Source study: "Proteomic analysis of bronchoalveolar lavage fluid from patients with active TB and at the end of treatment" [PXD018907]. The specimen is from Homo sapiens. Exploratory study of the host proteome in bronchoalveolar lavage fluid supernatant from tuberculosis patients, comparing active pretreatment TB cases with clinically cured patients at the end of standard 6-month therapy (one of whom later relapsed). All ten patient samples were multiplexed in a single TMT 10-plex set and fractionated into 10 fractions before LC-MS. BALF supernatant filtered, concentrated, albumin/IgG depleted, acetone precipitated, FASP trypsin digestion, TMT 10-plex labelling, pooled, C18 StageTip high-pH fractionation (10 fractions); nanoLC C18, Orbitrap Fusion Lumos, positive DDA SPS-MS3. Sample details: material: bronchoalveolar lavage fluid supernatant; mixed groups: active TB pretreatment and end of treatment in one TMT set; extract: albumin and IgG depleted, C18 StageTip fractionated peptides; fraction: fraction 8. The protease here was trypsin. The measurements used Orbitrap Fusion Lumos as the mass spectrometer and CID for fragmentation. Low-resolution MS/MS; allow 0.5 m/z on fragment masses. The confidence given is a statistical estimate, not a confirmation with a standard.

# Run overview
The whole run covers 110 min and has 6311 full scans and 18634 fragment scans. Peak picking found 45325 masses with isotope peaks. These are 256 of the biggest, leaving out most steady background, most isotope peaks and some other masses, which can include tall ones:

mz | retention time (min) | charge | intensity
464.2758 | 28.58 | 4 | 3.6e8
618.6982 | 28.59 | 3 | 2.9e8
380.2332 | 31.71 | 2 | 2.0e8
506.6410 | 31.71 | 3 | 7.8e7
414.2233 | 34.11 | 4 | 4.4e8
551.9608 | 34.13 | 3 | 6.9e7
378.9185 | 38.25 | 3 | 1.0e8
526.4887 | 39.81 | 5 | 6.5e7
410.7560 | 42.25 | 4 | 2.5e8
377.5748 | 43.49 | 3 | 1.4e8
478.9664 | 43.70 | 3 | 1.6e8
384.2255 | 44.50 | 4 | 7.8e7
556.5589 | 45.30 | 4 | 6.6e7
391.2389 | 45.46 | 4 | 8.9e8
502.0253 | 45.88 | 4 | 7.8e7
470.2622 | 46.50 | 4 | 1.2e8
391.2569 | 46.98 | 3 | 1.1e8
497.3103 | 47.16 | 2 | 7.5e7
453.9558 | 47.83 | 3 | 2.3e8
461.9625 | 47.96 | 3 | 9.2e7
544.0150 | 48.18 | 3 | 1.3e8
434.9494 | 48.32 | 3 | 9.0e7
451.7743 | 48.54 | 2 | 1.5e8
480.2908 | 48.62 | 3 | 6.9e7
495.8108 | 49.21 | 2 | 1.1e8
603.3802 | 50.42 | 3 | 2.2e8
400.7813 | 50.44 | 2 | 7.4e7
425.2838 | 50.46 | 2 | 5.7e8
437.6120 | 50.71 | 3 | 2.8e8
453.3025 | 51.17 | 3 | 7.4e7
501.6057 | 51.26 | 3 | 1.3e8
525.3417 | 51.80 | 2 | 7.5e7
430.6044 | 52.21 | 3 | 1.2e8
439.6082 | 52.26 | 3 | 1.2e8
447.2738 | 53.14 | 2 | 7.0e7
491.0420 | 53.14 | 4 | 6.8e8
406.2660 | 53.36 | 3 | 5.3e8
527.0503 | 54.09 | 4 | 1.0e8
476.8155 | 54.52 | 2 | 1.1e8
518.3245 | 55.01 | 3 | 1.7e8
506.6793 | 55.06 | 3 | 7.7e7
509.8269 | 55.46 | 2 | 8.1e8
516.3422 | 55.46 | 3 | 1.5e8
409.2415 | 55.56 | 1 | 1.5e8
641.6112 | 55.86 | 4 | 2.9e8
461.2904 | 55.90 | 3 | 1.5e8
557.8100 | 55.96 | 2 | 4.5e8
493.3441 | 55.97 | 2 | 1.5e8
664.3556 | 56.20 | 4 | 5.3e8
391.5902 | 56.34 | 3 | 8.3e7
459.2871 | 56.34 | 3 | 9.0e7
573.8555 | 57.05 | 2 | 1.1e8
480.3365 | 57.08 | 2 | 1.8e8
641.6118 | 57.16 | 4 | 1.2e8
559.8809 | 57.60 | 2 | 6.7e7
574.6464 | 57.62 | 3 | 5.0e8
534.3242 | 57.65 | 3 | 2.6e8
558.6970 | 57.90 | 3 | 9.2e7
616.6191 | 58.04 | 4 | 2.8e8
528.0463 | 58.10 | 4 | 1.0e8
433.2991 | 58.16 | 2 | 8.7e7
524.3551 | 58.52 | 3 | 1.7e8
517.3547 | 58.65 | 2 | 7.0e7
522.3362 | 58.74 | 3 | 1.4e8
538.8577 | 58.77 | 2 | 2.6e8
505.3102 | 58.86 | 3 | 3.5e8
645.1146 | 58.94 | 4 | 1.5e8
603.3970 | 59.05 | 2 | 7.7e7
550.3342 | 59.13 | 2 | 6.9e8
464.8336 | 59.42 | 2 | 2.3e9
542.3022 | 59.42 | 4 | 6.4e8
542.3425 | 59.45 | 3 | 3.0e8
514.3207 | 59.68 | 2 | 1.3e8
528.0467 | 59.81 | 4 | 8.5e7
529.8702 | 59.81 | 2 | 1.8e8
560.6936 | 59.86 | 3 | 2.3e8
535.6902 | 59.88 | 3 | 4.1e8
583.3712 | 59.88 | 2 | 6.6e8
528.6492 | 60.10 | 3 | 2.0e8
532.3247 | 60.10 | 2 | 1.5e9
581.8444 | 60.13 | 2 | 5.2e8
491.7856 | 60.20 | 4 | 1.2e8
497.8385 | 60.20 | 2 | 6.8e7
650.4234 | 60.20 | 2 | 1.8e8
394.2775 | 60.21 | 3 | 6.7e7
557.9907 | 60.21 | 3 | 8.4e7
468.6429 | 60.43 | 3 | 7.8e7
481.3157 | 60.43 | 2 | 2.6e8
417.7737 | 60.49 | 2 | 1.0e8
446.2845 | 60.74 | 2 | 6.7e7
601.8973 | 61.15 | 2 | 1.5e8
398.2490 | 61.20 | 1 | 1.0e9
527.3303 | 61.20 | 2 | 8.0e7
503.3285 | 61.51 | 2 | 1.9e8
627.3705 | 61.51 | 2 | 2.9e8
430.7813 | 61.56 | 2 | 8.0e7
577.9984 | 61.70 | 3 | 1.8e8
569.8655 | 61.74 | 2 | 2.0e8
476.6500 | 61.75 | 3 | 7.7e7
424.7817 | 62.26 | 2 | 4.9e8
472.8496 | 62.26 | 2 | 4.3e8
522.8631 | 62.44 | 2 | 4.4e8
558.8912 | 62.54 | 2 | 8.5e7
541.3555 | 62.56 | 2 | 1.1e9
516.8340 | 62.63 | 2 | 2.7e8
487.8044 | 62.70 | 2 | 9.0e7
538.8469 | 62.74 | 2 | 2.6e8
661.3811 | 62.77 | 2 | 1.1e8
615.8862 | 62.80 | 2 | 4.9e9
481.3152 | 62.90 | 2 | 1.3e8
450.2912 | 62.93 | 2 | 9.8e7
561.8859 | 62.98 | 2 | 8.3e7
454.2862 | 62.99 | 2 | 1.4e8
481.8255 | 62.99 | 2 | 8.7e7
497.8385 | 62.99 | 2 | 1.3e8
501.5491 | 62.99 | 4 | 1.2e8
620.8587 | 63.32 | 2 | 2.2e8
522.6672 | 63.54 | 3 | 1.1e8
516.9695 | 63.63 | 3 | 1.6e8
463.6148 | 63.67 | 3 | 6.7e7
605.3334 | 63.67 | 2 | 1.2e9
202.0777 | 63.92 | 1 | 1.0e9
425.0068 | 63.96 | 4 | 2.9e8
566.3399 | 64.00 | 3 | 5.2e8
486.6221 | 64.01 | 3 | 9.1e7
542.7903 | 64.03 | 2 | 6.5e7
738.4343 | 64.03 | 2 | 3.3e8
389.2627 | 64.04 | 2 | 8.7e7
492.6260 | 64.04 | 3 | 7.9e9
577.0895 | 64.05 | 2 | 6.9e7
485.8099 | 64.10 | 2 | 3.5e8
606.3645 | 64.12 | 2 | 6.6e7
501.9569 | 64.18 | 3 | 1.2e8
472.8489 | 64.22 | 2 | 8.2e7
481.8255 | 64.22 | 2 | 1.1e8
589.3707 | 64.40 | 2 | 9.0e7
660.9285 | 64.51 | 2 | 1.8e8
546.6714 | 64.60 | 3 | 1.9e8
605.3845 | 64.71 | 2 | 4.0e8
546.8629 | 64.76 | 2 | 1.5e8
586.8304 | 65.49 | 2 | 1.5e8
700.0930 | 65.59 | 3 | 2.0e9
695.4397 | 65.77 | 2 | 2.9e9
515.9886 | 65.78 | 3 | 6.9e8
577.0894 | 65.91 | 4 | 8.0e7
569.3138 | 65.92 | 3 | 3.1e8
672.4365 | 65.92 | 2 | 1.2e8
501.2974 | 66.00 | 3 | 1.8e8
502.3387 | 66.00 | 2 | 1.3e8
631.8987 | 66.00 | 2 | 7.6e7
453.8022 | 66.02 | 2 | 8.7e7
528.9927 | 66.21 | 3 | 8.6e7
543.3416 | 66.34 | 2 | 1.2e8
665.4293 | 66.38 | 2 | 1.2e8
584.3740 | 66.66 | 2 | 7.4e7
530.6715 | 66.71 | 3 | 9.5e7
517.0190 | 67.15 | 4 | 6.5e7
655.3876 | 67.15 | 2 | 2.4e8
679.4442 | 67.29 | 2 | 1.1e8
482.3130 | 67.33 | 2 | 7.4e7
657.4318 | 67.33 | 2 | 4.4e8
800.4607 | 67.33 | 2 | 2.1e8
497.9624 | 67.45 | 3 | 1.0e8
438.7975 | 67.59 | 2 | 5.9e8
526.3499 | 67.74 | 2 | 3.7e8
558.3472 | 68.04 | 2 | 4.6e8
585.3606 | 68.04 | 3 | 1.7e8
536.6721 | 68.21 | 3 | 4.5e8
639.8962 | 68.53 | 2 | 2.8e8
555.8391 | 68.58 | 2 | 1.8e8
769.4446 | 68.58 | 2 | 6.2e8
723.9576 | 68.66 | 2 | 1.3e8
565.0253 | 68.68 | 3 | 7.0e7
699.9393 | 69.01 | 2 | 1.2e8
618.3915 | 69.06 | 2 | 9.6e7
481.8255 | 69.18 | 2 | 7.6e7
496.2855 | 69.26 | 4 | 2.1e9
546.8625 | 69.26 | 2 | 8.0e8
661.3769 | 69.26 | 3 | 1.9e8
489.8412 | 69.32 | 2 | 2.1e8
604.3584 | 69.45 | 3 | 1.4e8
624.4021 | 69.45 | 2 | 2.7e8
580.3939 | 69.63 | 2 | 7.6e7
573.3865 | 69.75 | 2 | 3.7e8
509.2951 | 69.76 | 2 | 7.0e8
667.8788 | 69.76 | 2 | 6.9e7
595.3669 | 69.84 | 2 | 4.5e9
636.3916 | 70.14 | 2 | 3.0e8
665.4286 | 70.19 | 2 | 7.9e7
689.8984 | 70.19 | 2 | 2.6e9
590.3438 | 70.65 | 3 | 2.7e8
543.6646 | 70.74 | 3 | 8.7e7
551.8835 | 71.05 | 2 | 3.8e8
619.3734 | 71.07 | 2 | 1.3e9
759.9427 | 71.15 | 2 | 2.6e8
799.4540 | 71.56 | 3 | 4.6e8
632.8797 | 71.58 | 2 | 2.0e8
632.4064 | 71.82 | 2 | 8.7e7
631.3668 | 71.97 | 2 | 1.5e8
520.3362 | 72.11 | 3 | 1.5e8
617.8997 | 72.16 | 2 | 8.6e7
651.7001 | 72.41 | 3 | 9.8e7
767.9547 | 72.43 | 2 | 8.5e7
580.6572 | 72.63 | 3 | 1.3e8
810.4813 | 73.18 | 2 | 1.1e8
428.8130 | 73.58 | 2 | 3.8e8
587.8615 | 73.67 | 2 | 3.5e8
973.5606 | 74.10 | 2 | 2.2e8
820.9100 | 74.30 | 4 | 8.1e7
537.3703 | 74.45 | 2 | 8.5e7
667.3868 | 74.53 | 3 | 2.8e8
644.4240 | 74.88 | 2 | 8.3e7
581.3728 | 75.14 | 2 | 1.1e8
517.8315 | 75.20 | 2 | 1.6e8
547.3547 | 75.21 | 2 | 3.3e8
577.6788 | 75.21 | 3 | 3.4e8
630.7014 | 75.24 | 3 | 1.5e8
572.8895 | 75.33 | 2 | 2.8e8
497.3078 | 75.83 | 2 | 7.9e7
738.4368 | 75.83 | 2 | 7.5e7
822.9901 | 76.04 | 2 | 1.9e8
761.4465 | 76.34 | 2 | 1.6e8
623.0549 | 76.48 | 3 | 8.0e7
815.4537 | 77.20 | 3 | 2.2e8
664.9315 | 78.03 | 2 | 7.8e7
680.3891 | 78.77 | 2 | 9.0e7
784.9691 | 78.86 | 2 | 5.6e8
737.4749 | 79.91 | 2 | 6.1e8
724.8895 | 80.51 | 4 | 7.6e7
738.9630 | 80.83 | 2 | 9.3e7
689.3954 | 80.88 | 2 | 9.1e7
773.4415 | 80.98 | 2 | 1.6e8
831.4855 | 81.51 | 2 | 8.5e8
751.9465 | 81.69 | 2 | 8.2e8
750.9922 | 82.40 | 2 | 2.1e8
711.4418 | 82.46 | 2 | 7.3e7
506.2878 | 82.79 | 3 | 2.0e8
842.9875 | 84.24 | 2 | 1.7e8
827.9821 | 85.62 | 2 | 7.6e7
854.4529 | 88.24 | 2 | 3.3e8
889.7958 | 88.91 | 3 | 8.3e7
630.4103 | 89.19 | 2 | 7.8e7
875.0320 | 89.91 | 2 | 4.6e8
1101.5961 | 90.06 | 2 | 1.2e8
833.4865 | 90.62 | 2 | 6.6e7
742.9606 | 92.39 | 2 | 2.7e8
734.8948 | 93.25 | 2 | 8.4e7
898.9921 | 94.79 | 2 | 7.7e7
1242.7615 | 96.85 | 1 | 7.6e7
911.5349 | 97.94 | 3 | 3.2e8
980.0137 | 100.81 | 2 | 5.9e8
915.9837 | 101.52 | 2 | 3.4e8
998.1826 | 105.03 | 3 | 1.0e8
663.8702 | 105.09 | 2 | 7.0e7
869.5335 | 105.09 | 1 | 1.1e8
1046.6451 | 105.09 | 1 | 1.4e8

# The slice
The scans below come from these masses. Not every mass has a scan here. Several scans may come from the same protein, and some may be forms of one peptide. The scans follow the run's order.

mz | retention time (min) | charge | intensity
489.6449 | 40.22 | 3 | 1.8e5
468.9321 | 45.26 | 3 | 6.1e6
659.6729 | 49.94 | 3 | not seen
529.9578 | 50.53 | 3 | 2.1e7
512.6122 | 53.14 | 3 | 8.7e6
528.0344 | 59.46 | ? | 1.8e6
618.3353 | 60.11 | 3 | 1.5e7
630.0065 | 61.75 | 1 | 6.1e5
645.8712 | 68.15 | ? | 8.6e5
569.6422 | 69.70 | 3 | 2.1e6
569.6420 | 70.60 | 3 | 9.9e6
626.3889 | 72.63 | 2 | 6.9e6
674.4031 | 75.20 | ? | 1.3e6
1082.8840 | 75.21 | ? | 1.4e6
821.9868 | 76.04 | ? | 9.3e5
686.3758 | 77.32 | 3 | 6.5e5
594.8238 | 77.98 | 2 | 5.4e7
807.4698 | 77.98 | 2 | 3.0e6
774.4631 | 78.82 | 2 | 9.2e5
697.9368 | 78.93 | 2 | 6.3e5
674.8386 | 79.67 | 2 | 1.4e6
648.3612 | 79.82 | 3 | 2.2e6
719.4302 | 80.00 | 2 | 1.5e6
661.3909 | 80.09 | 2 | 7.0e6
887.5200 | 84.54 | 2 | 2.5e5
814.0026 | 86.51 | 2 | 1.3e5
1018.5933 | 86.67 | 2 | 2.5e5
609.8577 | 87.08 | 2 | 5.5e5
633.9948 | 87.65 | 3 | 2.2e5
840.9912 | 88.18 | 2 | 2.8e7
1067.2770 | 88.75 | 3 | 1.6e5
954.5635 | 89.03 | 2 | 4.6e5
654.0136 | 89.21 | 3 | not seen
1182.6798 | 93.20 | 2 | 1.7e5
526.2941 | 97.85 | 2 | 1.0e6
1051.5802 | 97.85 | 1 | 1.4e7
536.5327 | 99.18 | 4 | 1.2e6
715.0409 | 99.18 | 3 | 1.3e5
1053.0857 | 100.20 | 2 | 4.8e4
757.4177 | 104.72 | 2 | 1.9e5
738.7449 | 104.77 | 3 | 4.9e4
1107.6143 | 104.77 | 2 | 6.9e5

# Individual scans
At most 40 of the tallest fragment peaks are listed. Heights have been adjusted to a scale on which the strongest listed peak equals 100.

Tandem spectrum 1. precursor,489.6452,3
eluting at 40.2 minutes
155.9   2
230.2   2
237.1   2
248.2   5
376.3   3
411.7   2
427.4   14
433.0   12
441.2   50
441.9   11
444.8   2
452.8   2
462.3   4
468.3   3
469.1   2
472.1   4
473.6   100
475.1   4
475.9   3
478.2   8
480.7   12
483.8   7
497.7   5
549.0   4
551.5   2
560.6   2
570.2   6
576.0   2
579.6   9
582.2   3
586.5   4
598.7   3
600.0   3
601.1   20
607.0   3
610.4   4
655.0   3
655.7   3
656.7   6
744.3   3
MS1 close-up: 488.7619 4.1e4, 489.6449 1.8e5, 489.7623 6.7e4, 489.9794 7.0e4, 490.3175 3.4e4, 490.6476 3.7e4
Putative peptide: [+229.1629]-RSASLHLPK[+229.1629]
Estimated probability: 0.95
What each peak is:
441.2  b6++
473.6  y2+
586.5  y3+

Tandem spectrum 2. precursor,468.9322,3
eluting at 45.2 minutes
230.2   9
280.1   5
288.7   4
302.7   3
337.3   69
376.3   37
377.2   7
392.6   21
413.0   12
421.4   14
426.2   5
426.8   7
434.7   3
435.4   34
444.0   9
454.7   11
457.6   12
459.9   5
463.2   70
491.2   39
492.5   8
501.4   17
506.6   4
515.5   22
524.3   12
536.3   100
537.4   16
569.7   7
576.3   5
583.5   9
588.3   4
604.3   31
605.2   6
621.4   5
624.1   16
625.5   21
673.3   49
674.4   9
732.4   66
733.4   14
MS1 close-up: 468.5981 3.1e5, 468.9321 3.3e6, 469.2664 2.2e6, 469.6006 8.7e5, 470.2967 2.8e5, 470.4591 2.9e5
Putative peptide: [+229.1629]-FNIQHC[+57.0215]K[+229.1629]
Estimated probability: 0.99
What each peak is:
337.3  y3++
376.3  y1+
377.2  b1+
426.2  b5-H2O++
435.4  b5++
457.6  y5++
491.2  b2+
515.5  b6++
536.3  y2+
537.4  y2+ M+1
576.3  a3+
604.3  b3+
605.2  b3+ M+1
673.3  y3+
674.4  y3+ M+1
732.4  b4+
733.4  b4+ M+1

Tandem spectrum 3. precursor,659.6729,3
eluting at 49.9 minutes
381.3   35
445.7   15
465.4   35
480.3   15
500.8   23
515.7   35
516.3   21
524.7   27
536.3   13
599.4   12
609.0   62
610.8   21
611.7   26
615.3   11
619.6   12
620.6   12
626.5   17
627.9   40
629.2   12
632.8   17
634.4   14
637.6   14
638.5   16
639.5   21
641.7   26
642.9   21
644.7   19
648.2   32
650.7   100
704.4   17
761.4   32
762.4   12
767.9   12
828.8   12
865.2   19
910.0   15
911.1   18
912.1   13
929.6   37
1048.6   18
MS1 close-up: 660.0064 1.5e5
Putative peptide: [+229.1629]-SYSHWSAPAPQC[+57.0215]K[+229.1629]
Estimated probability: 0.99
What each peak is:
381.3  y4++
445.7  b5++
465.4  y6++
480.3  b2+
500.8  y7++
515.7  b7-H2O++
524.7  b7++
536.3  y2+
609.0  b9++
637.6  y9++
704.4  b4+
761.4  y4+
762.4  y4+ M+1
929.6  y6+
1048.6  b7+

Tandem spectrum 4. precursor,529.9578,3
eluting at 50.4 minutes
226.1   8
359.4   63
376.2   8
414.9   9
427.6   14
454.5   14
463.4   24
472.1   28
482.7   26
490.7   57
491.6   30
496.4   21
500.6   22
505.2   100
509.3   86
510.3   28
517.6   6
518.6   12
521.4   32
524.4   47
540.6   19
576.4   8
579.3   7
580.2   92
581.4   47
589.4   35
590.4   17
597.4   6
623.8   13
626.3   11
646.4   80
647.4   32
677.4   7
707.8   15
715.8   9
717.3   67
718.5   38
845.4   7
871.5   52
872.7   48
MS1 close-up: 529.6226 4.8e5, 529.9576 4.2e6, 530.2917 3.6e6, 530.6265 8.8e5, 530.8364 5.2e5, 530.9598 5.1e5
Putative peptide: [+229.1629]-IFVGPQHAGNYR
Estimated probability: 0.99
What each peak is:
359.4  y6++
472.1  y8++
500.6  y9++
505.2  b7++
509.3  y4+
510.3  y4+ M+1
540.6  b8++
580.2  y5+
581.4  y5+ M+1
589.4  b3+
590.4  b3+ M+1
623.8  y11++
626.3  b10++
646.4  b4+
647.4  b4+ M+1
707.8  b11++
717.3  y6+
718.5  y6+ M+1
845.4  y7+
871.5  b6+

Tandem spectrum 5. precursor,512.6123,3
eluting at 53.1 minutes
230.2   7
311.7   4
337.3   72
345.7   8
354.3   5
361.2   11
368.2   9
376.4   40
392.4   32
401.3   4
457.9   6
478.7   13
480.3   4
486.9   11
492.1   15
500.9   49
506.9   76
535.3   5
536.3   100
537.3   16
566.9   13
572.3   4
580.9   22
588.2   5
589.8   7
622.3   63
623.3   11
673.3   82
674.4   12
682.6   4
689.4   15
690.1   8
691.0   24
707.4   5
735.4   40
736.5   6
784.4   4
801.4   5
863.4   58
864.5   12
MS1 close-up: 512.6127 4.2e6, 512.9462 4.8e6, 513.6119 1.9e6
Relative to scan 2, the neutral mass is about 131.04 Da heavier. Recurring here: scan 2's y1+, y2+, y3+, y3++ and y5++. Moved by the same mass, divided by the ion's charge: that scan's b2+ to 622.3 (b3+ here), b3+ to 735.4 (b4+ here), b4+ to 863.4 (b5+ here), b5++ to 500.9 (b6++ here), b6++ to 580.9 (b7++ here).
Putative peptide: [+229.1629]-MFNIQHC[+57.0215]K[+229.1629]
Estimated probability: 0.99
What each peak is:
337.3  y3++
361.2  b1+
368.2  b4++
376.4  y1+
401.3  y4++
457.9  y5++
480.3  a2+
492.1  b6-H2O++ or b6-NH3++
500.9  b6++
506.9  prec-H2O+++
536.3  y2+
537.3  y2+ M+1
580.9  b7++
588.2  y7++
622.3  b3+
623.3  b3+ M+1
673.3  y3+
674.4  y3+ M+1
735.4  b4+
736.5  b4+ M+1
784.4  y4-NH3+
801.4  y4+
863.4  b5+
864.5  b5+ M+1

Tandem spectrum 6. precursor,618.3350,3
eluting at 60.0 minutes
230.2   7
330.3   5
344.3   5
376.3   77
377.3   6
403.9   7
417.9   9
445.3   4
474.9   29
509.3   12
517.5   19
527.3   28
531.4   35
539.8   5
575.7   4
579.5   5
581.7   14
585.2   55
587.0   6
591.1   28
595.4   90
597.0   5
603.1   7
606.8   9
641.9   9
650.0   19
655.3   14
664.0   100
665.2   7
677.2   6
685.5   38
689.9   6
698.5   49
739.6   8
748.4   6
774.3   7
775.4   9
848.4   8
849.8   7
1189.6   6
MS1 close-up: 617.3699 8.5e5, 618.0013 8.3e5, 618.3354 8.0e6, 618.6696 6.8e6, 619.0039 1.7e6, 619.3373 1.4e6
Putative peptide: [+229.1629]-RLGMFNIQHC[+47.9847]K[+229.1629]
Estimated probability: 0.90
What each peak is:
344.3  b4++
376.3  y1+
377.3  y1+ M+1
417.9  b5++
474.9  b6++
509.3  y2-H2O+
527.3  y2+
531.4  b7++
595.4  b8++
655.3  b9-H2O++ or b9-NH3++
664.0  b9++
739.6  b10++
774.3  y4-H2O+
775.4  y4-NH3+
1189.6  b8+

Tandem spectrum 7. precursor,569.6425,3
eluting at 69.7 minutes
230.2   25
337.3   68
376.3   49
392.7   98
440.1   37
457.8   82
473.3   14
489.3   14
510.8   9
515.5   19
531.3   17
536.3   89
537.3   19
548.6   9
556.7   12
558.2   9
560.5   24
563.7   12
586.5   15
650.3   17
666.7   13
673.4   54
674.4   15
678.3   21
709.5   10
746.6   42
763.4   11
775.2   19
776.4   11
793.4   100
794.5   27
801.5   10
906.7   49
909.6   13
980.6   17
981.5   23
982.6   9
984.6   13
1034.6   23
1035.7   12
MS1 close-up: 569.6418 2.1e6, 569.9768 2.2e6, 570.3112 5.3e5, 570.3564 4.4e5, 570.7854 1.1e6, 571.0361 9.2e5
Compared with scan 5, this peptide measures about 171.09 Da heavier. Recurring here: that scan's y1+, y2+, y3+, y3++, y4+ and y5++. Shifted by that mass, divided by the ion's charge: scan 5's b3+ to 793.4 (b5+ here), b5+ to 1034.6 (b7+ here), b6++ to 586.5 (b8++ here), b7++ to 666.7 (b9++ here).
Putative peptide: [+229.1629]-LGMFN[+0.9840]IQHC[+57.0215]K[+229.1629]
Estimated probability: 0.99
What each peak is:
337.3  y3++
376.3  y1+
457.8  y5++
515.5  y6++
531.3  b3+
536.3  y2+
537.3  y2+ M+1
563.7  prec-H2O+++
586.5  b8++
666.7  b9++
673.4  y3+
674.4  y3+ M+1
678.3  b4+
793.4  b5+
794.5  b5+ M+1
801.5  y4+
1034.6  b7+
1035.7  b7+ M+1

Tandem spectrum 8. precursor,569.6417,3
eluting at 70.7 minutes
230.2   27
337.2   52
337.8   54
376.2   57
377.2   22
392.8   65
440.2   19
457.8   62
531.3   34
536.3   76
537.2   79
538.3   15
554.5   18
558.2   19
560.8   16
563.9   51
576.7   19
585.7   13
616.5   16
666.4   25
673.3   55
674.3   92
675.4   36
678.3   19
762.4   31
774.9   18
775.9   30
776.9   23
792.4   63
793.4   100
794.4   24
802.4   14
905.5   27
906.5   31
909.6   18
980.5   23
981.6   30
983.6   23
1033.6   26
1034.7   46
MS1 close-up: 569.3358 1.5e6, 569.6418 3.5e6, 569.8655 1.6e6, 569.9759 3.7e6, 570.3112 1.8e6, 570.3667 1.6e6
The same precursor as scan 7. Recurring here: that scan's b4+, b5+, b9++, y1+, y2+, y3+, y3++ and y5++.
Putative peptide: [+229.1629]-LGMFN[+0.9840]IQHC[+57.0215]K[+229.1629]
Estimated probability: 0.75
Next best: [+229.1629]-LGMFNIQ[+0.9840]HC[+57.0215]K[+229.1629], 0.25
What each peak is (first sequence):
337.2  y3++
376.2  y1+
392.8  y7+++
457.8  y5++
531.3  b3+
536.3  y2+
563.9  prec-H2O+++
666.4  b9++
673.3  y3+
678.3  b4+
793.4  b5+
794.4  b5+ M+1
906.5  b6+

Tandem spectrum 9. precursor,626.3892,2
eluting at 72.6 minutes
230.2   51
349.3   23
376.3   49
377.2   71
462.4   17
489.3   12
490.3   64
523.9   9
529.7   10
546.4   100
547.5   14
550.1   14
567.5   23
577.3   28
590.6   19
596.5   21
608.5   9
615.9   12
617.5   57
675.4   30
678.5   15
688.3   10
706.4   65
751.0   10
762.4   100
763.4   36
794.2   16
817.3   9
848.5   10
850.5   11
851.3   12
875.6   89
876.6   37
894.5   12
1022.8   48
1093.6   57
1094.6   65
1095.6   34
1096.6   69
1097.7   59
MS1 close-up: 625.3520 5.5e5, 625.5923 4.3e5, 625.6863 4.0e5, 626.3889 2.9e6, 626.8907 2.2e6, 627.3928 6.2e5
Putative peptide: [+229.1629]-FLSEGLK[+229.1629]
Estimated probability: 0.99
What each peak is:
349.3  a1+
376.3  y1+
377.2  b1+
462.4  a2+
489.3  y2+
490.3  b2+
546.4  y3+
547.5  y3+ M+1
577.3  b3+
617.5  prec-H2O++
675.4  y4+
688.3  b4-H2O+
706.4  b4+
762.4  y5+
848.5  a6+
875.6  y6+

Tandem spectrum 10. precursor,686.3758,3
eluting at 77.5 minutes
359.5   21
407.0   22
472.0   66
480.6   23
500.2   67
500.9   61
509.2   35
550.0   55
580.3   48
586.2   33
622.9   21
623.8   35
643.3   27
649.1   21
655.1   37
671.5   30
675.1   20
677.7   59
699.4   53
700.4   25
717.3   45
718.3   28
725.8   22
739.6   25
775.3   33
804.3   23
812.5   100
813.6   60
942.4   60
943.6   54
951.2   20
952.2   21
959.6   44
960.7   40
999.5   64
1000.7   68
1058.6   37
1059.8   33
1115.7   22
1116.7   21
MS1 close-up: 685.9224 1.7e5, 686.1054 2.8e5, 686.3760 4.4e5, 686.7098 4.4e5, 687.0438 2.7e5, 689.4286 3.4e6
Relative to scan 4, the neutral mass is about 469.25 Da heavier. Recurring here: that scan's y4+, y5+, y6+, y8++ and y9++. Moved by the same mass, divided by the ion's charge: that scan's b3+ to 1058.6 (b7+ here), b4+ to 1115.7 (b8+ here), b7++ to 739.6 (b11++ here), b8++ to 775.3 (b12++ here).
Putative peptide: [+229.1629]-NLELIFVGPQHAGNYR
Estimated probability: 0.99
What each peak is:
472.0  y8++
500.2  y9++
509.2  y4+
550.0  y10++
580.3  y5+
586.2  b3+
699.4  b4+
700.4  b4+ M+1
717.3  y6+
739.6  b11++
775.3  b12++
812.5  b5+
813.6  b5+ M+1
942.4  y8+
959.6  b6+
999.5  y9+
1058.6  b7+
1115.7  b8+

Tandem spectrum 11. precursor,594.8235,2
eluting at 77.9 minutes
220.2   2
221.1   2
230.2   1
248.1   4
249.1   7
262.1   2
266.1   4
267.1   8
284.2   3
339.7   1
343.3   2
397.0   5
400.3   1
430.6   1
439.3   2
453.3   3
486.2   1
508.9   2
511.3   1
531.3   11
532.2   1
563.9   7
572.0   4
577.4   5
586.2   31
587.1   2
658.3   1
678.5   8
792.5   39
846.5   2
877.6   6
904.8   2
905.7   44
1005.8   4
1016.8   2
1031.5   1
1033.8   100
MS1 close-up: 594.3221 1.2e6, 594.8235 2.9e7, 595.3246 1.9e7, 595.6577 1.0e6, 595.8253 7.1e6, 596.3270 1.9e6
Putative peptide: [+229.1629]-LGMFNIQH
Estimated probability: 0.99
What each peak is:
266.1  y2-H2O+
267.1  y2-NH3+
284.2  y2+
531.3  b3+
532.2  b3+ M+1
586.2  prec-H2O++
678.5  b4+
792.5  b5+
846.5  y7+
877.6  a6+
905.7  b6+
1005.8  a7+
1033.8  b7+

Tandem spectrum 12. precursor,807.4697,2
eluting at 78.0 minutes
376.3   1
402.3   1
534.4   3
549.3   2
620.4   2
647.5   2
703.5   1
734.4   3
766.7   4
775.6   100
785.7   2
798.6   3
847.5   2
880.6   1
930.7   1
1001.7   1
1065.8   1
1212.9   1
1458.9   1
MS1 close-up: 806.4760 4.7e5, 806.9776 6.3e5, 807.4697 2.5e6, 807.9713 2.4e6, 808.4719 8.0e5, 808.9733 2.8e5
Putative peptide: [+229.1629]-TAFAM[+15.9949]LSLGTK[+229.1629]
Estimated probability: 0.90
What each peak is:
376.3  y1+
402.3  b2+
534.4  y3+
620.4  b4+
647.5  y4+
734.4  y5+
798.6  prec-H2O++
880.6  b6+

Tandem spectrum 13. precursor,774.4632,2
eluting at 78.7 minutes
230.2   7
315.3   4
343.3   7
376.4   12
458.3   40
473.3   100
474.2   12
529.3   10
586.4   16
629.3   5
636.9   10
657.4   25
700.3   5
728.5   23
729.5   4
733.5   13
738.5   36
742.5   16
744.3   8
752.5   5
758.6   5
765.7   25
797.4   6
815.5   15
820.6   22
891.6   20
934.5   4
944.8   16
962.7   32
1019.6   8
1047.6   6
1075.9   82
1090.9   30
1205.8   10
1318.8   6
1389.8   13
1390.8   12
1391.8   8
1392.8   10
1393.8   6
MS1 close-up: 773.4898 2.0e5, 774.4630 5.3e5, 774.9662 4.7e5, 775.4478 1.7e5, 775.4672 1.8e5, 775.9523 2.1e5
Putative peptide: [+229.1629]-LDAQASFLPK[+229.1629]
Estimated probability: 0.99
What each peak is:
315.3  a1+
343.3  b1+
376.4  y1+
458.3  b2+
473.3  y2+
474.2  y2+ M+1
529.3  b3+
586.4  y3+
629.3  a4+
657.4  b4+
728.5  b5+
729.5  b5+ M+1
733.5  y4+
765.7  prec-H2O++
797.4  b6-H2O+
815.5  b6+
820.6  y5+
891.6  y6+
934.5  a7+
962.7  b7+
1019.6  y7+
1047.6  a8+
1075.9  b8+
1205.8  y9+

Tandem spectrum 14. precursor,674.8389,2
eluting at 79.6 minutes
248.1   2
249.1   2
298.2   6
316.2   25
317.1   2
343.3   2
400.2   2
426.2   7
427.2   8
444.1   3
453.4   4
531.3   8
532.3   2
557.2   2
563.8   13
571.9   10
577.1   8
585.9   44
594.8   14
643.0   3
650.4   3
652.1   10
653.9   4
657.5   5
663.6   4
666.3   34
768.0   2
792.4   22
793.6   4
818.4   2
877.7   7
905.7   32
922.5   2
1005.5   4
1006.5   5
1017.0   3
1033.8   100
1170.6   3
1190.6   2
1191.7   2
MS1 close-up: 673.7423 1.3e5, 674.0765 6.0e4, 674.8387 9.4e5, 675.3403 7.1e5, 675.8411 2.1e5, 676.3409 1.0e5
Relative to scan 11, the neutral mass is about 160.03 Da heavier. Shared peaks include scan 11's b3+, b5+ and b6+. Shifted by that mass: that scan's y2+ to 444.1 (y3+ here), y7+ to 1006.5 (y8+ here).
Putative peptide: [+229.1629]-LGMFNIQHC[+57.0215]
Estimated probability: 0.99
What each peak is:
298.2  y2-H2O+
316.2  y2+
343.3  b1+
400.2  b2+
426.2  y3-H2O+
427.2  y3-NH3+
444.1  y3+
531.3  b3+
532.3  b3+ M+1
585.9  b8++
650.4  a4+
666.3  prec-H2O++
792.4  b5+
793.6  b5+ M+1
818.4  y6+
905.7  b6+
1005.5  a7+
1006.5  y8+
1170.6  b8+

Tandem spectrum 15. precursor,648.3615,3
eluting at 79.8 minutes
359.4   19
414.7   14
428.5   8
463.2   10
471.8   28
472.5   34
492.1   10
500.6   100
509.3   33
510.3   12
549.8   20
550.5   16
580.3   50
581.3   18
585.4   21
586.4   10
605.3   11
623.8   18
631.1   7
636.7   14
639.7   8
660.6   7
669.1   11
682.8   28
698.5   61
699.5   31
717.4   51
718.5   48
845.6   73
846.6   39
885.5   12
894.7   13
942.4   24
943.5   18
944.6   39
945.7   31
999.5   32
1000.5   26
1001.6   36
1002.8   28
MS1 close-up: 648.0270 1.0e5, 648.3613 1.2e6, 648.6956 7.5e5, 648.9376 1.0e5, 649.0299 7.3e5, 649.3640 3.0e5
Relative to scan 10, this peptide measures about 114.04 Da lighter. The peaks in common include that scan's y4+, y5+, y6+, y8+, y8++, y9+ and y9++. Shifted by that mass: scan 10's b4+ to 585.4 (b3+ here), b5+ to 698.5 (b4+ here), b6+ to 845.6 (b5+ here), b7+ to 944.6 (b6+ here), b8+ to 1001.6 (b7+ here).
Putative peptide: [+229.1629]-LELIFVGPQHAGNYR
Estimated probability: 0.99
What each peak is:
359.4  y6++
471.8  y8++
500.6  y9++
509.3  y4+
510.3  y4+ M+1
549.8  y10++ or b8++
580.3  y5+
581.3  y5+ M+1
585.4  b3+
586.4  b3+ M+1
682.8  b10++
698.5  b4+
699.5  b4+ M+1
717.4  y6+
845.6  b5+
846.6  b5+ M+1
942.4  y8+
943.5  y8+ M+1
944.6  b6+
999.5  y9+
1001.6  b7+

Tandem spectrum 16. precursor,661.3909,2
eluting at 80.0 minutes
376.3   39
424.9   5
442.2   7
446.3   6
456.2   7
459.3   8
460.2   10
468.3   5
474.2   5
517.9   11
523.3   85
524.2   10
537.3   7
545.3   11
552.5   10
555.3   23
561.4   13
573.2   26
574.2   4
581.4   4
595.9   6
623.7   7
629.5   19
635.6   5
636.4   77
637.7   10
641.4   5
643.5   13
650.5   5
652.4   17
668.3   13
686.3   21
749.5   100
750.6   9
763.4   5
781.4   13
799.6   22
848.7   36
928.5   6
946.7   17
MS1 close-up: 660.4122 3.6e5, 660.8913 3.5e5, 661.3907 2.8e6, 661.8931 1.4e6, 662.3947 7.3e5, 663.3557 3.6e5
Putative peptide: LSSWVLLM[+15.9949]K[+229.1629]
Estimated probability: 0.99
What each peak is:
376.3  y1+
424.9  y5++
446.3  a4+
456.2  b4-H2O+
474.2  b4+
517.9  y6++
523.3  y2+
524.2  y2+ M+1
545.3  a5+
552.5  y7-H2O++
555.3  b5-H2O+
561.4  y7++
573.2  b5+
574.2  b5+ M+1
636.4  y3+
652.4  prec-H2O++
668.3  b6-H2O+
686.3  b6+
749.5  y4+
750.6  y4+ M+1
781.4  b7-H2O+
799.6  b7+
848.7  y5+
928.5  b8-H2O+
946.7  b8+

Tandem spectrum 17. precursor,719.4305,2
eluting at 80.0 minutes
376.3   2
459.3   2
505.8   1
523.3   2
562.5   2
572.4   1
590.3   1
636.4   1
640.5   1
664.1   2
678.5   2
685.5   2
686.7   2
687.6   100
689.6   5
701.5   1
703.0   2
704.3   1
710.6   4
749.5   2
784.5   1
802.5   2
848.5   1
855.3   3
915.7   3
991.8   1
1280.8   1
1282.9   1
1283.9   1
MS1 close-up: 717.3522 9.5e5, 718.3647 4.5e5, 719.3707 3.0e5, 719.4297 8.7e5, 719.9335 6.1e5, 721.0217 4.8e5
Compared with scan 16, this peptide measures about 116.08 Da heavier. The peaks in common include that scan's y2+ and y3+. Moved by the same mass: scan 16's b6+ to 802.5 (b5+ here), b7+ to 915.7 (b6+ here).
Putative peptide: [+229.1629]-SSWVLLM[+15.9949]K[+229.1629]
Estimated probability: 0.90
What each peak is:
523.3  y2+
636.4  y3+
710.6  prec-H2O++
802.5  b5+
915.7  b6+

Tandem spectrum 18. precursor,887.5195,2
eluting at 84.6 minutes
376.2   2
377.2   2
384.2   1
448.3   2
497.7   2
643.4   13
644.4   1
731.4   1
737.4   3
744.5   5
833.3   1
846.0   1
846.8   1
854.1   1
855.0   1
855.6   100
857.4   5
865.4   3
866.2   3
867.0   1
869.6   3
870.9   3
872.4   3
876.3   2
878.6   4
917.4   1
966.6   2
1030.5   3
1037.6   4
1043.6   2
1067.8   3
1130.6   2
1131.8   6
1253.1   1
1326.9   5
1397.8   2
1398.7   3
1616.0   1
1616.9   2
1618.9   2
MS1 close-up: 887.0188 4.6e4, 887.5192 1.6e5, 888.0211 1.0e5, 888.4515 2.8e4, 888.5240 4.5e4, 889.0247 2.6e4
Putative peptide: [+229.1629]-M[+15.9949]APVSWITPGLK[+229.1629]
Estimated probability: 0.99
What each peak is:
376.2  y1+
643.4  y4+
731.4  b5+
744.5  y5+
878.6  prec-H2O++
1030.5  b7+
1130.6  y8+
1131.8  b8+
1326.9  y10+
1398.7  b11+

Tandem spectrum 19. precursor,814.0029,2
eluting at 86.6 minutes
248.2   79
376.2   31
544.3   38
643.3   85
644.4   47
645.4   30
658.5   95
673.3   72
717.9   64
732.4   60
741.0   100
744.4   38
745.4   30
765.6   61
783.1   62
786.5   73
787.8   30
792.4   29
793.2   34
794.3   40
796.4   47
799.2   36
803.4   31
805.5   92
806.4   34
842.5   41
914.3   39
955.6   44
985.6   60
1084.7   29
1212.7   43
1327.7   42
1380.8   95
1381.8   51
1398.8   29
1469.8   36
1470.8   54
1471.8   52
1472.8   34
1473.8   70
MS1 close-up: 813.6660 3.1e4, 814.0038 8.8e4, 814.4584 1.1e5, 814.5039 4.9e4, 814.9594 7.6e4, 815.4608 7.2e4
Relative to scan 18, the neutral mass is about 147.03 Da lighter. The peaks in common include scan 18's y1+, y4+ and y5+.
Putative peptide: [+229.1629]-APVSWITPGLK[+229.1629]
Estimated probability: 0.70
What each peak is:
376.2  y1+
643.3  y4+
644.4  y4+ M+1
744.4  y5+

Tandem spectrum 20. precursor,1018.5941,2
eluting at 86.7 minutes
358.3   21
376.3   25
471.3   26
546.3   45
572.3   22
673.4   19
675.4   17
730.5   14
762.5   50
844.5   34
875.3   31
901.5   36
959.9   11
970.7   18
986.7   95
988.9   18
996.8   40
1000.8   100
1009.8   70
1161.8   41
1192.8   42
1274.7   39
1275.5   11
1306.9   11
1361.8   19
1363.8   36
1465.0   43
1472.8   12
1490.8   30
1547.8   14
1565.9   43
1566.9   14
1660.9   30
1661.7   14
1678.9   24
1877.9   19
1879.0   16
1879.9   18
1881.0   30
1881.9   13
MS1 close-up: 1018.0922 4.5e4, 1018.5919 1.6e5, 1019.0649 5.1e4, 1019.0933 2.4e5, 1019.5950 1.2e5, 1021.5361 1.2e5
Against scan 9, this peptide measures about 784.41 Da heavier. Recurring here: that scan's y1+, y3+, y4+, y5+ and y6+. Shifted by that mass: that scan's b1+ to 1161.8 (b9+ here), b2+ to 1274.7 (b10+ here), b3+ to 1361.8 (b11+ here), b4+ to 1490.8 (b12+ here).
Putative peptide: [+229.1629]-QLTTGNGLFLSEGLK[+229.1629]
Estimated probability: 0.99
What each peak is:
358.3  b1+ or y1-H2O+
376.3  y1+
471.3  b2+
546.3  y3+
572.3  b3+
673.4  b4+
675.4  y4+
730.5  b5+
762.5  y5+
844.5  b6+
875.3  y6+
901.5  b7+
1009.8  prec-H2O++
1161.8  b9+
1192.8  y9+
1274.7  b10+
1306.9  y10+
1361.8  b11+
1363.8  y11+
1465.0  y12+
1472.8  b12-H2O+
1490.8  b12+
1547.8  b13+
1565.9  y13+
1566.9  y13+ M+1
1660.9  b14+
1678.9  y14+

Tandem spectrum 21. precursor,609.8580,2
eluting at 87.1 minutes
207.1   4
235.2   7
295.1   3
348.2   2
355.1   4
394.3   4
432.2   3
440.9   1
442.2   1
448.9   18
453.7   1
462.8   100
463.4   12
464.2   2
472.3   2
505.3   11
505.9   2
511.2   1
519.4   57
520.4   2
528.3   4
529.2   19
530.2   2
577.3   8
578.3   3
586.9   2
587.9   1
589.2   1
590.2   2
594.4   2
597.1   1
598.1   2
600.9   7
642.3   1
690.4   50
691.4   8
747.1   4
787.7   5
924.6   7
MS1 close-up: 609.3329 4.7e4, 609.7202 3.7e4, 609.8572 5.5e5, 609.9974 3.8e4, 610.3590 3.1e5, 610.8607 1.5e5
Putative peptide: [+229.1629]-YALLPHLY
Estimated probability: 0.99
What each peak is:
295.1  y2+
432.2  y3+
462.8  b6++
464.2  b2+
519.4  b7++
529.2  y4+
530.2  y4+ M+1
577.3  b3+
578.3  b3+ M+1
600.9  prec-H2O++
690.4  b4+
691.4  b4+ M+1
787.7  b5+
924.6  b6+

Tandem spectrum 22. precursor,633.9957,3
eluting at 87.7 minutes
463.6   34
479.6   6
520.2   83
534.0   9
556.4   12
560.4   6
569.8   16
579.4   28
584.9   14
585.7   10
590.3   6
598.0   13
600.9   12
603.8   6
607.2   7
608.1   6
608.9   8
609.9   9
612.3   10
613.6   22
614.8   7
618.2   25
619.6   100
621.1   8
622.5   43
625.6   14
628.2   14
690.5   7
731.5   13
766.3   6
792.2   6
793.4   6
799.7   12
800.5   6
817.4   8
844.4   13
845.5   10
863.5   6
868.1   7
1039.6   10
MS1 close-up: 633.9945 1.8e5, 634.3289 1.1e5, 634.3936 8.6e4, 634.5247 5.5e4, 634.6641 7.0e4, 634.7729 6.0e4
Putative peptide: [+229.1629]-IC[+57.0215]DLLVANNHFAHF
Estimated probability: 0.98
What each peak is:
479.6  y8++
520.2  y13+++
585.7  y10++
590.3  a3+
618.2  b3+
628.2  prec-H2O+++
731.5  b4+
799.7  b12++
844.4  b5+
868.1  b13++

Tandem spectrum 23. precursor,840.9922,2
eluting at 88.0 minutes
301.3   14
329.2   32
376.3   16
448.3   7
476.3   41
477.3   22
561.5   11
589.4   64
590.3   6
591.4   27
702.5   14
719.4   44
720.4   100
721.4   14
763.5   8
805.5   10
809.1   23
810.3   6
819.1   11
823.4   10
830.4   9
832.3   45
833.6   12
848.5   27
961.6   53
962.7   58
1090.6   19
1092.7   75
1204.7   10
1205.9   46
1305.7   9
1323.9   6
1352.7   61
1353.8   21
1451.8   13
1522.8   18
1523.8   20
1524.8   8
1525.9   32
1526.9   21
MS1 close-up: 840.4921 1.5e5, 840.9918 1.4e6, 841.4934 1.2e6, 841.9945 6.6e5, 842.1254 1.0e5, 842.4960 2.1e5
Putative peptide: [+229.1629]-VFLMIEQNTK[+229.1629]
Estimated probability: 0.99
What each peak is:
301.3  a1+
329.2  b1+
376.3  y1+
448.3  a2+
476.3  b2+
477.3  y2+
561.5  a3+
589.4  b3+
590.3  b3+ M+1
591.4  y3+
702.5  b4-H2O+ or y4-NH3+
719.4  y4+
720.4  b4+
721.4  b4+ M+1
805.5  a5+
830.4  y5-H2O+
832.3  prec-H2O++
833.6  b5+
848.5  y5+
961.6  y6+
962.7  b6+
1090.6  b7+
1092.7  y7+
1204.7  b8+
1205.9  y8+
1305.7  b9+
1352.7  y9+
1353.8  y9+ M+1

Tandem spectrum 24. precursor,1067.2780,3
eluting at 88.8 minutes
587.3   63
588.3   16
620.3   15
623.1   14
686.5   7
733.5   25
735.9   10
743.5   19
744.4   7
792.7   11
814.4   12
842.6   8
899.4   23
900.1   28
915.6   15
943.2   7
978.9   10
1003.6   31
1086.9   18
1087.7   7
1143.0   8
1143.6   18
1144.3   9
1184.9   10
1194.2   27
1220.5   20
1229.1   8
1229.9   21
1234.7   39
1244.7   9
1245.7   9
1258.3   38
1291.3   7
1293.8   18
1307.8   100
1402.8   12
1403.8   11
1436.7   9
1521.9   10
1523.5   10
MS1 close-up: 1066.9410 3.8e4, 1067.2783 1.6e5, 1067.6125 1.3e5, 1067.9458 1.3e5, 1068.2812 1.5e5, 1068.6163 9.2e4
Putative peptide: [+229.1629]-VYQIPGK[+229.1629]PEIVDSASELTAGVPNK[+229.1629]
Estimated probability: 0.99
What each peak is:
587.3  y3+
588.3  y3+ M+1
620.3  b3+
623.1  b7++ or y10++
686.5  y4+
733.5  b4+
735.9  b9++
743.5  y5+
744.4  y5+ M+1
792.7  b10++
814.4  y6+
899.4  b12++
915.6  y7+
943.2  b13++
978.9  y17++ or b14++
1086.9  b16++
1143.0  b17++
1229.1  b19++
1234.7  y20++
1244.7  y10+ or b7+
1402.8  y12+
1403.8  y12+ M+1
1436.7  y23++

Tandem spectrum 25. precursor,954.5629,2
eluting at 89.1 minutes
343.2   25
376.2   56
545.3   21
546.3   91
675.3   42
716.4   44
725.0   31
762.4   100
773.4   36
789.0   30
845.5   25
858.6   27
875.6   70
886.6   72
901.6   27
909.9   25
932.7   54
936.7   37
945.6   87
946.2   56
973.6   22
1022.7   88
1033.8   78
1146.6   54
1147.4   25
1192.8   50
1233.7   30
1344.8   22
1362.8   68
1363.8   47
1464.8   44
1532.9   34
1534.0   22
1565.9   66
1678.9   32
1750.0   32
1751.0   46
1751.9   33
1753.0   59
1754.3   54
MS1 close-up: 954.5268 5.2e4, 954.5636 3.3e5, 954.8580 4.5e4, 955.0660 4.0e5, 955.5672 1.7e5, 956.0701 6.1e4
Compared with scan 20, the neutral mass is about 128.06 Da lighter. Shared peaks include that scan's y3+, y4+, y5+, y6+, y9+, y11+, y12+ and y13+. Moved by the same mass: that scan's b2+ to 343.2 (b1+ here), b4+ to 545.3 (b3+ here), b6+ to 716.4 (b5+ here), b7+ to 773.4 (b6+ here), b10+ to 1146.6 (b9+ here).
Putative peptide: [+229.1629]-LTTGNGLFLSEGLK[+229.1629]
Estimated probability: 0.99
What each peak is:
343.2  b1+
376.2  y1+
545.3  b3+
546.3  y3+
675.3  y4+
716.4  b5+
762.4  y5+
773.4  b6+
858.6  a7+ or y6-NH3+
875.6  y6+
886.6  b7+
945.6  prec-H2O++
1022.7  y7+
1146.6  b9+
1147.4  b9+ M+1
1192.8  y9+
1233.7  b10+
1344.8  b11-H2O+
1362.8  b11+
1363.8  y11+
1464.8  y12+
1532.9  b13+
1534.0  b13+ M+1
1565.9  y13+

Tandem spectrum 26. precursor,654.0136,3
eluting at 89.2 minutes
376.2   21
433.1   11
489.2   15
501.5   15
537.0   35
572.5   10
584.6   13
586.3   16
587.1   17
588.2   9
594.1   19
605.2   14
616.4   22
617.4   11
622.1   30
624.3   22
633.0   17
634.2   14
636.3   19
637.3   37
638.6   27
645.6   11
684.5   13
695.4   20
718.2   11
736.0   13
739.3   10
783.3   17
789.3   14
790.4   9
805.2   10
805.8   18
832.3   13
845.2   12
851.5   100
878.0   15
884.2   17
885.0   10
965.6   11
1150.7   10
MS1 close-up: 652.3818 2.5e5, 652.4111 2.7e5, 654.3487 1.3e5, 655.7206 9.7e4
Putative peptide: [+229.1629]-IFFHLNAVALGDGGHY
Estimated probability: 0.99
What each peak is:
376.2  y3+
433.1  y4+
501.5  b6++
537.0  b7++ or y11++
586.3  b8++
594.1  y12++
605.2  y6+
622.1  b9++
637.3  b3+
718.2  y7+
736.0  y14++
789.3  y8+
790.4  y8+ M+1

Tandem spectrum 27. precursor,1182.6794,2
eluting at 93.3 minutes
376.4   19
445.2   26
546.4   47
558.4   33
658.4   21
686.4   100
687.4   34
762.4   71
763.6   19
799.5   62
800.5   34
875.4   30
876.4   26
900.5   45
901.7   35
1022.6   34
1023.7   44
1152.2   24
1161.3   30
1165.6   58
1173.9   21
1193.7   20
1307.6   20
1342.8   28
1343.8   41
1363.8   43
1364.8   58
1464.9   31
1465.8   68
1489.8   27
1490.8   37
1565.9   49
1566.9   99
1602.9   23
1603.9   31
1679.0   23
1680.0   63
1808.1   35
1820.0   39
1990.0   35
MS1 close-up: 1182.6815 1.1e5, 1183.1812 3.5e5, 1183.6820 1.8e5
Relative to scan 20, the neutral mass is about 328.17 Da heavier. The peaks in common include that scan's y1+, y3+, y5+, y6+, y11+, y12+, y13+ and y14+. Moved by the same mass: that scan's b2+ to 799.5 (b5+ here), b3+ to 900.5 (b6+ here), b9+ to 1489.8 (b12+ here), b10+ to 1602.9 (b13+ here).
Putative peptide: [+229.1629]-SQLQLTTGNGLFLSEGLK[+229.1629]
Estimated probability: 0.99
What each peak is:
376.4  y1+
445.2  b2+
546.4  y3+
558.4  b3+
658.4  a4+ or y4-NH3+
686.4  b4+
687.4  b4+ M+1
762.4  y5+
763.6  y5+ M+1
799.5  b5+
800.5  b5+ M+1
875.4  y6+
900.5  b6+
1022.6  y7+
1173.9  prec-H2O++
1342.8  b11+
1363.8  y11+
1464.9  y12+
1489.8  b12+
1565.9  y13+
1602.9  b13+
1679.0  y14+

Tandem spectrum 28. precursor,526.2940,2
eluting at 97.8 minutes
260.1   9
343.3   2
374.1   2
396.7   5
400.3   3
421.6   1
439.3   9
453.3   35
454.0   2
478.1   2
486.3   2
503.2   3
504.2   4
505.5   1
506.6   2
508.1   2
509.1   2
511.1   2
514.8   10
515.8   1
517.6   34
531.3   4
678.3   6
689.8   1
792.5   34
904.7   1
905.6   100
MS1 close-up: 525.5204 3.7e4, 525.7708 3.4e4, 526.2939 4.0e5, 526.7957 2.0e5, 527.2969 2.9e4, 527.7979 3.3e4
Compared with scan 11, the neutral mass is about 137.06 Da lighter. Recurring here: that scan's b3+, b4+, b5+ and b6+.
Putative peptide: [+229.1629]-LGMFNIQ
Estimated probability: 0.99
What each peak is:
260.1  y2+
343.3  b1+
374.1  y3+
400.3  b2+
504.2  y4-NH3+
517.6  prec-H2O++
531.3  b3+
678.3  b4+
792.5  b5+
905.6  b6+

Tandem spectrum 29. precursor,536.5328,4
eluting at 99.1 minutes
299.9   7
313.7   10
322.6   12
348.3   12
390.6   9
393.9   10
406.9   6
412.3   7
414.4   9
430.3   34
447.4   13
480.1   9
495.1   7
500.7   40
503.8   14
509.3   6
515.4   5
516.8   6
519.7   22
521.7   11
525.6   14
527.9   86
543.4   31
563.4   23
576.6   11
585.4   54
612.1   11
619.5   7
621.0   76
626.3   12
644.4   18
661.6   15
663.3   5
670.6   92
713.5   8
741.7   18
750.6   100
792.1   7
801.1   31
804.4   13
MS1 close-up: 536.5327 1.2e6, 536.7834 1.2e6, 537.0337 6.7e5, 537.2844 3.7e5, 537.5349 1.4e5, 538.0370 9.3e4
Putative peptide: [+229.1629]-VTLTC[+57.0215]VAPLSGVDFQLR plus a calcium ion in place of two protons (+37.947 Da), site not determined
Estimated probability: 0.90
What each peak is:
412.3  b2-H2O+
430.3  b2+
515.4  a3+
543.4  b3+
563.4  y4+
585.4  y10++
621.0  y11++
626.3  b4-H2O+
644.4  b4+
670.6  y12++
750.6  y13++
792.1  y14-H2O++
801.1  y14++
804.4  b5+

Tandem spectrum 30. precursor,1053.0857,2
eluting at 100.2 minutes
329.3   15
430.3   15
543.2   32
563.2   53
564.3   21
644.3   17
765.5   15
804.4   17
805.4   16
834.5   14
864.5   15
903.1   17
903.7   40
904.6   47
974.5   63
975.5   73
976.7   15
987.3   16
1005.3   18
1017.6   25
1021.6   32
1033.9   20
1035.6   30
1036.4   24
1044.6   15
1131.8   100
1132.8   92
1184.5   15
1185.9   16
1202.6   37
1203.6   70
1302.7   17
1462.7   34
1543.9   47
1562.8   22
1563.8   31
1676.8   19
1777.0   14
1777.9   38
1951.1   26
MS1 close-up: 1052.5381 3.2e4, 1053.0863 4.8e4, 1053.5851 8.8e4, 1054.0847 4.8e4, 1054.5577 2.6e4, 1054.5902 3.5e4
Compared with scan 29, the neutral mass is about 37.95 Da lighter. Shared peaks include scan 29's b2+, b3+, b4+, b5+ and y4+.
Putative peptide: [+229.1629]-VTLTC[+57.0215]VAPLSGVDFQLR
Estimated probability: 0.99
What each peak is:
329.3  b1+
430.3  b2+
543.2  b3+
563.2  y4+
564.3  y4+ M+1
644.3  b4+
804.4  b5+
834.5  y7+
903.7  b6+
974.5  b7+
1017.6  y9-NH3+
1131.8  y10+
1184.5  b9+ or y11-H2O+
1202.6  y11+
1562.8  y14+
1777.0  y16+

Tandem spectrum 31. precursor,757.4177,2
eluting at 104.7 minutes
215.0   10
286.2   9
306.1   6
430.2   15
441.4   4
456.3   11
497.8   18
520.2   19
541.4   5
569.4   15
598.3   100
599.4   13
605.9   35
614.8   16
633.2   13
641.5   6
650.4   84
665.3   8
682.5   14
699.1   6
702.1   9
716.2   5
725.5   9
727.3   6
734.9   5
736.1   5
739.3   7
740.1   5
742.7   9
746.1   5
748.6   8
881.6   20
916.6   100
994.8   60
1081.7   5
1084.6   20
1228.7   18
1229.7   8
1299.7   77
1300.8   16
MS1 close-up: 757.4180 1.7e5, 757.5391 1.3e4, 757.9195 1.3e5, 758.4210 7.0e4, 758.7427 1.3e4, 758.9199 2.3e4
Putative peptide: [+229.1629]-SLPAPWLSM[+15.9949]APV
Estimated probability: 0.99
What each peak is:
215.0  y2+
286.2  y3+
430.2  b2+
520.2  y5+
598.3  b4+
599.4  b4+ M+1
633.2  y6+
748.6  prec-H2O++
881.6  b6+
916.6  y8+
994.8  b7+
1081.7  b8+
1084.6  y10+
1228.7  b9+
1229.7  b9+ M+1
1299.7  b10+
1300.8  b10+ M+1

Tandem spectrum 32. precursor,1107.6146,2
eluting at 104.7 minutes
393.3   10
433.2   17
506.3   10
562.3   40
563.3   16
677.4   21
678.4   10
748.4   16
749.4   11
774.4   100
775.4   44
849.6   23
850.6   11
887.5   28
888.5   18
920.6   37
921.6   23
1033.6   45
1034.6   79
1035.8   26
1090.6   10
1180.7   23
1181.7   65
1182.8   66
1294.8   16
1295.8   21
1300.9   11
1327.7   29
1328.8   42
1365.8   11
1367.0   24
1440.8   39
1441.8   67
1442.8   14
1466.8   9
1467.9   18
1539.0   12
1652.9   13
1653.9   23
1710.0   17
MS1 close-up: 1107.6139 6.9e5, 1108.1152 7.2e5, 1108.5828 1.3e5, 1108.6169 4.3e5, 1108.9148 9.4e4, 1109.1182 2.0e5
Putative peptide: [+229.1629]-YLGNATAIFFLPDEGK[+229.1629]
Estimated probability: 0.99
What each peak is:
393.3  b1+
433.2  y2+
506.3  b2+
562.3  y3+
677.4  y4+ or b4+
748.4  b5+
774.4  y5+
775.4  y5+ M+1
849.6  b6+
850.6  b6+ M+1
887.5  y6+
888.5  y6+ M+1
920.6  b7+
921.6  b7+ M+1
1033.6  b8+
1034.6  y7+
1035.8  y7+ M+1
1180.7  b9+
1181.7  y8+
1294.8  y9+
1327.7  b10+
1365.8  y10+
1440.8  b11+
1466.8  y11+
1652.9  b13+

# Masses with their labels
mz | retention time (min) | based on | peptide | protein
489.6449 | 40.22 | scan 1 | [+229.1629]-RSASLHLPK[+229.1629] | SERPINA1
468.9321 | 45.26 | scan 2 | [+229.1629]-FNIQHC[+57.0215]K[+229.1629] | SERPINA1
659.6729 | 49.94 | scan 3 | [+229.1629]-SYSHWSAPAPQC[+57.0215]K[+229.1629] | C4BPA
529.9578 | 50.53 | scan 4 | [+229.1629]-IFVGPQHAGNYR | A1BG
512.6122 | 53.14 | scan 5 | [+229.1629]-MFNIQHC[+57.0215]K[+229.1629] | SERPINA1
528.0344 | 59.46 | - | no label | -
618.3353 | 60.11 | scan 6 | [+229.1629]-RLGMFNIQHC[+47.9847]K[+229.1629] | SERPINA1
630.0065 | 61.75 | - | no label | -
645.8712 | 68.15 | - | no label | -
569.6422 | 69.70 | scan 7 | [+229.1629]-LGMFN[+0.9840]IQHC[+57.0215]K[+229.1629] | SERPINA1
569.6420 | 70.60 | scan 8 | [+229.1629]-LGMFN[+0.9840]IQHC[+57.0215]K[+229.1629] (site uncertain) | SERPINA1
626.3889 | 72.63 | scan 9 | [+229.1629]-FLSEGLK[+229.1629] | SERPINA1
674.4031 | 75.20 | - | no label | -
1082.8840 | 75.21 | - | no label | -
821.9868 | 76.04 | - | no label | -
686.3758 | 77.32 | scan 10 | [+229.1629]-NLELIFVGPQHAGNYR | A1BG
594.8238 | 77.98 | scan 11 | [+229.1629]-LGMFNIQH | SERPINA1
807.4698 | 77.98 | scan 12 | [+229.1629]-TAFAM[+15.9949]LSLGTK[+229.1629] | SERPINA1
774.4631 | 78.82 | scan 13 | [+229.1629]-LDAQASFLPK[+229.1629] | ITIH1
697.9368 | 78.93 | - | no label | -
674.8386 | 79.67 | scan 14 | [+229.1629]-LGMFNIQHC[+57.0215] | SERPINA1
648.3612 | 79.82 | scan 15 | [+229.1629]-LELIFVGPQHAGNYR | A1BG
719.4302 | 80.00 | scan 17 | [+229.1629]-SSWVLLM[+15.9949]K[+229.1629] | SERPINA1
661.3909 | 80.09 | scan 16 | LSSWVLLM[+15.9949]K[+229.1629] | SERPINA1
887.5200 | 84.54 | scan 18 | [+229.1629]-M[+15.9949]APVSWITPGLK[+229.1629] | A1BG
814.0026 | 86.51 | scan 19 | [+229.1629]-APVSWITPGLK[+229.1629] (uncertain) | A1BG, if the peptide is right
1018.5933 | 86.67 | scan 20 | [+229.1629]-QLTTGNGLFLSEGLK[+229.1629] | SERPINA1
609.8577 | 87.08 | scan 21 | [+229.1629]-YALLPHLY | GAA
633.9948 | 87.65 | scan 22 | [+229.1629]-IC[+57.0215]DLLVANNHFAHF | ITIH1
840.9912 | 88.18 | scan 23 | [+229.1629]-VFLMIEQNTK[+229.1629] | SERPINA1
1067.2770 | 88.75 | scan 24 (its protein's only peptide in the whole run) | [+229.1629]-VYQIPGK[+229.1629]PEIVDSASELTAGVPNK[+229.1629] | AGER (rests on one peptide)
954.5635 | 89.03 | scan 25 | [+229.1629]-LTTGNGLFLSEGLK[+229.1629] | SERPINA1
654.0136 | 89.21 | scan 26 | [+229.1629]-IFFHLNAVALGDGGHY | A1BG
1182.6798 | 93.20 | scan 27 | [+229.1629]-SQLQLTTGNGLFLSEGLK[+229.1629] | SERPINA1
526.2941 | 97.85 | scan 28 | [+229.1629]-LGMFNIQ | SERPINA1
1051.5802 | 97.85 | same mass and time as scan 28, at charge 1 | [+229.1629]-LGMFNIQ | SERPINA1
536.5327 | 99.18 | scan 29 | [+229.1629]-VTLTC[+57.0215]VAPLSGVDFQLR with a calcium ion in place of two protons (+37.947 Da); the site is not settled | A1BG
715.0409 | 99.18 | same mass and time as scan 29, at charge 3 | [+229.1629]-VTLTC[+57.0215]VAPLSGVDFQLR with a calcium ion in place of two protons (+37.947 Da) (unlocalised) | A1BG
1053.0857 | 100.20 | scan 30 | [+229.1629]-VTLTC[+57.0215]VAPLSGVDFQLR | A1BG
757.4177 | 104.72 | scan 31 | [+229.1629]-SLPAPWLSM[+15.9949]APV | A1BG
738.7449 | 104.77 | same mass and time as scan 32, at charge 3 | [+229.1629]-YLGNATAIFFLPDEGK[+229.1629] | SERPINA1
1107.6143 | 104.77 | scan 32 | [+229.1629]-YLGNATAIFFLPDEGK[+229.1629] | SERPINA1

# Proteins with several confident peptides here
- Scans 1, 2, 5, 6, 7, 8, 9, 11, 12, 14, 16, 17, 20, 23, 25, 27, 28 and 32: 17 peptides of Alpha-1-antitrypsin (SERPINA1, P01009). These scans cover residues 83-93, 132-149, 247-257, 259-283, 306-314 and 395-404 of its 418 residues.
- Scans 4, 10, 15, 18, 26, 29, 30 and 31: 7 peptides of Alpha-1B-glycoprotein (A1BG, P04217). These scans cover residues 115-134, 228-244, 262-277 and 454-469 of its 495 residues. Scan 19 may belong here too.
- Scans 13 and 22: 2 peptides of Inter-alpha-trypsin inhibitor heavy chain H1 (ITIH1, P19827). These scans cover residues 205-214 and 267-280 of its 911 residues.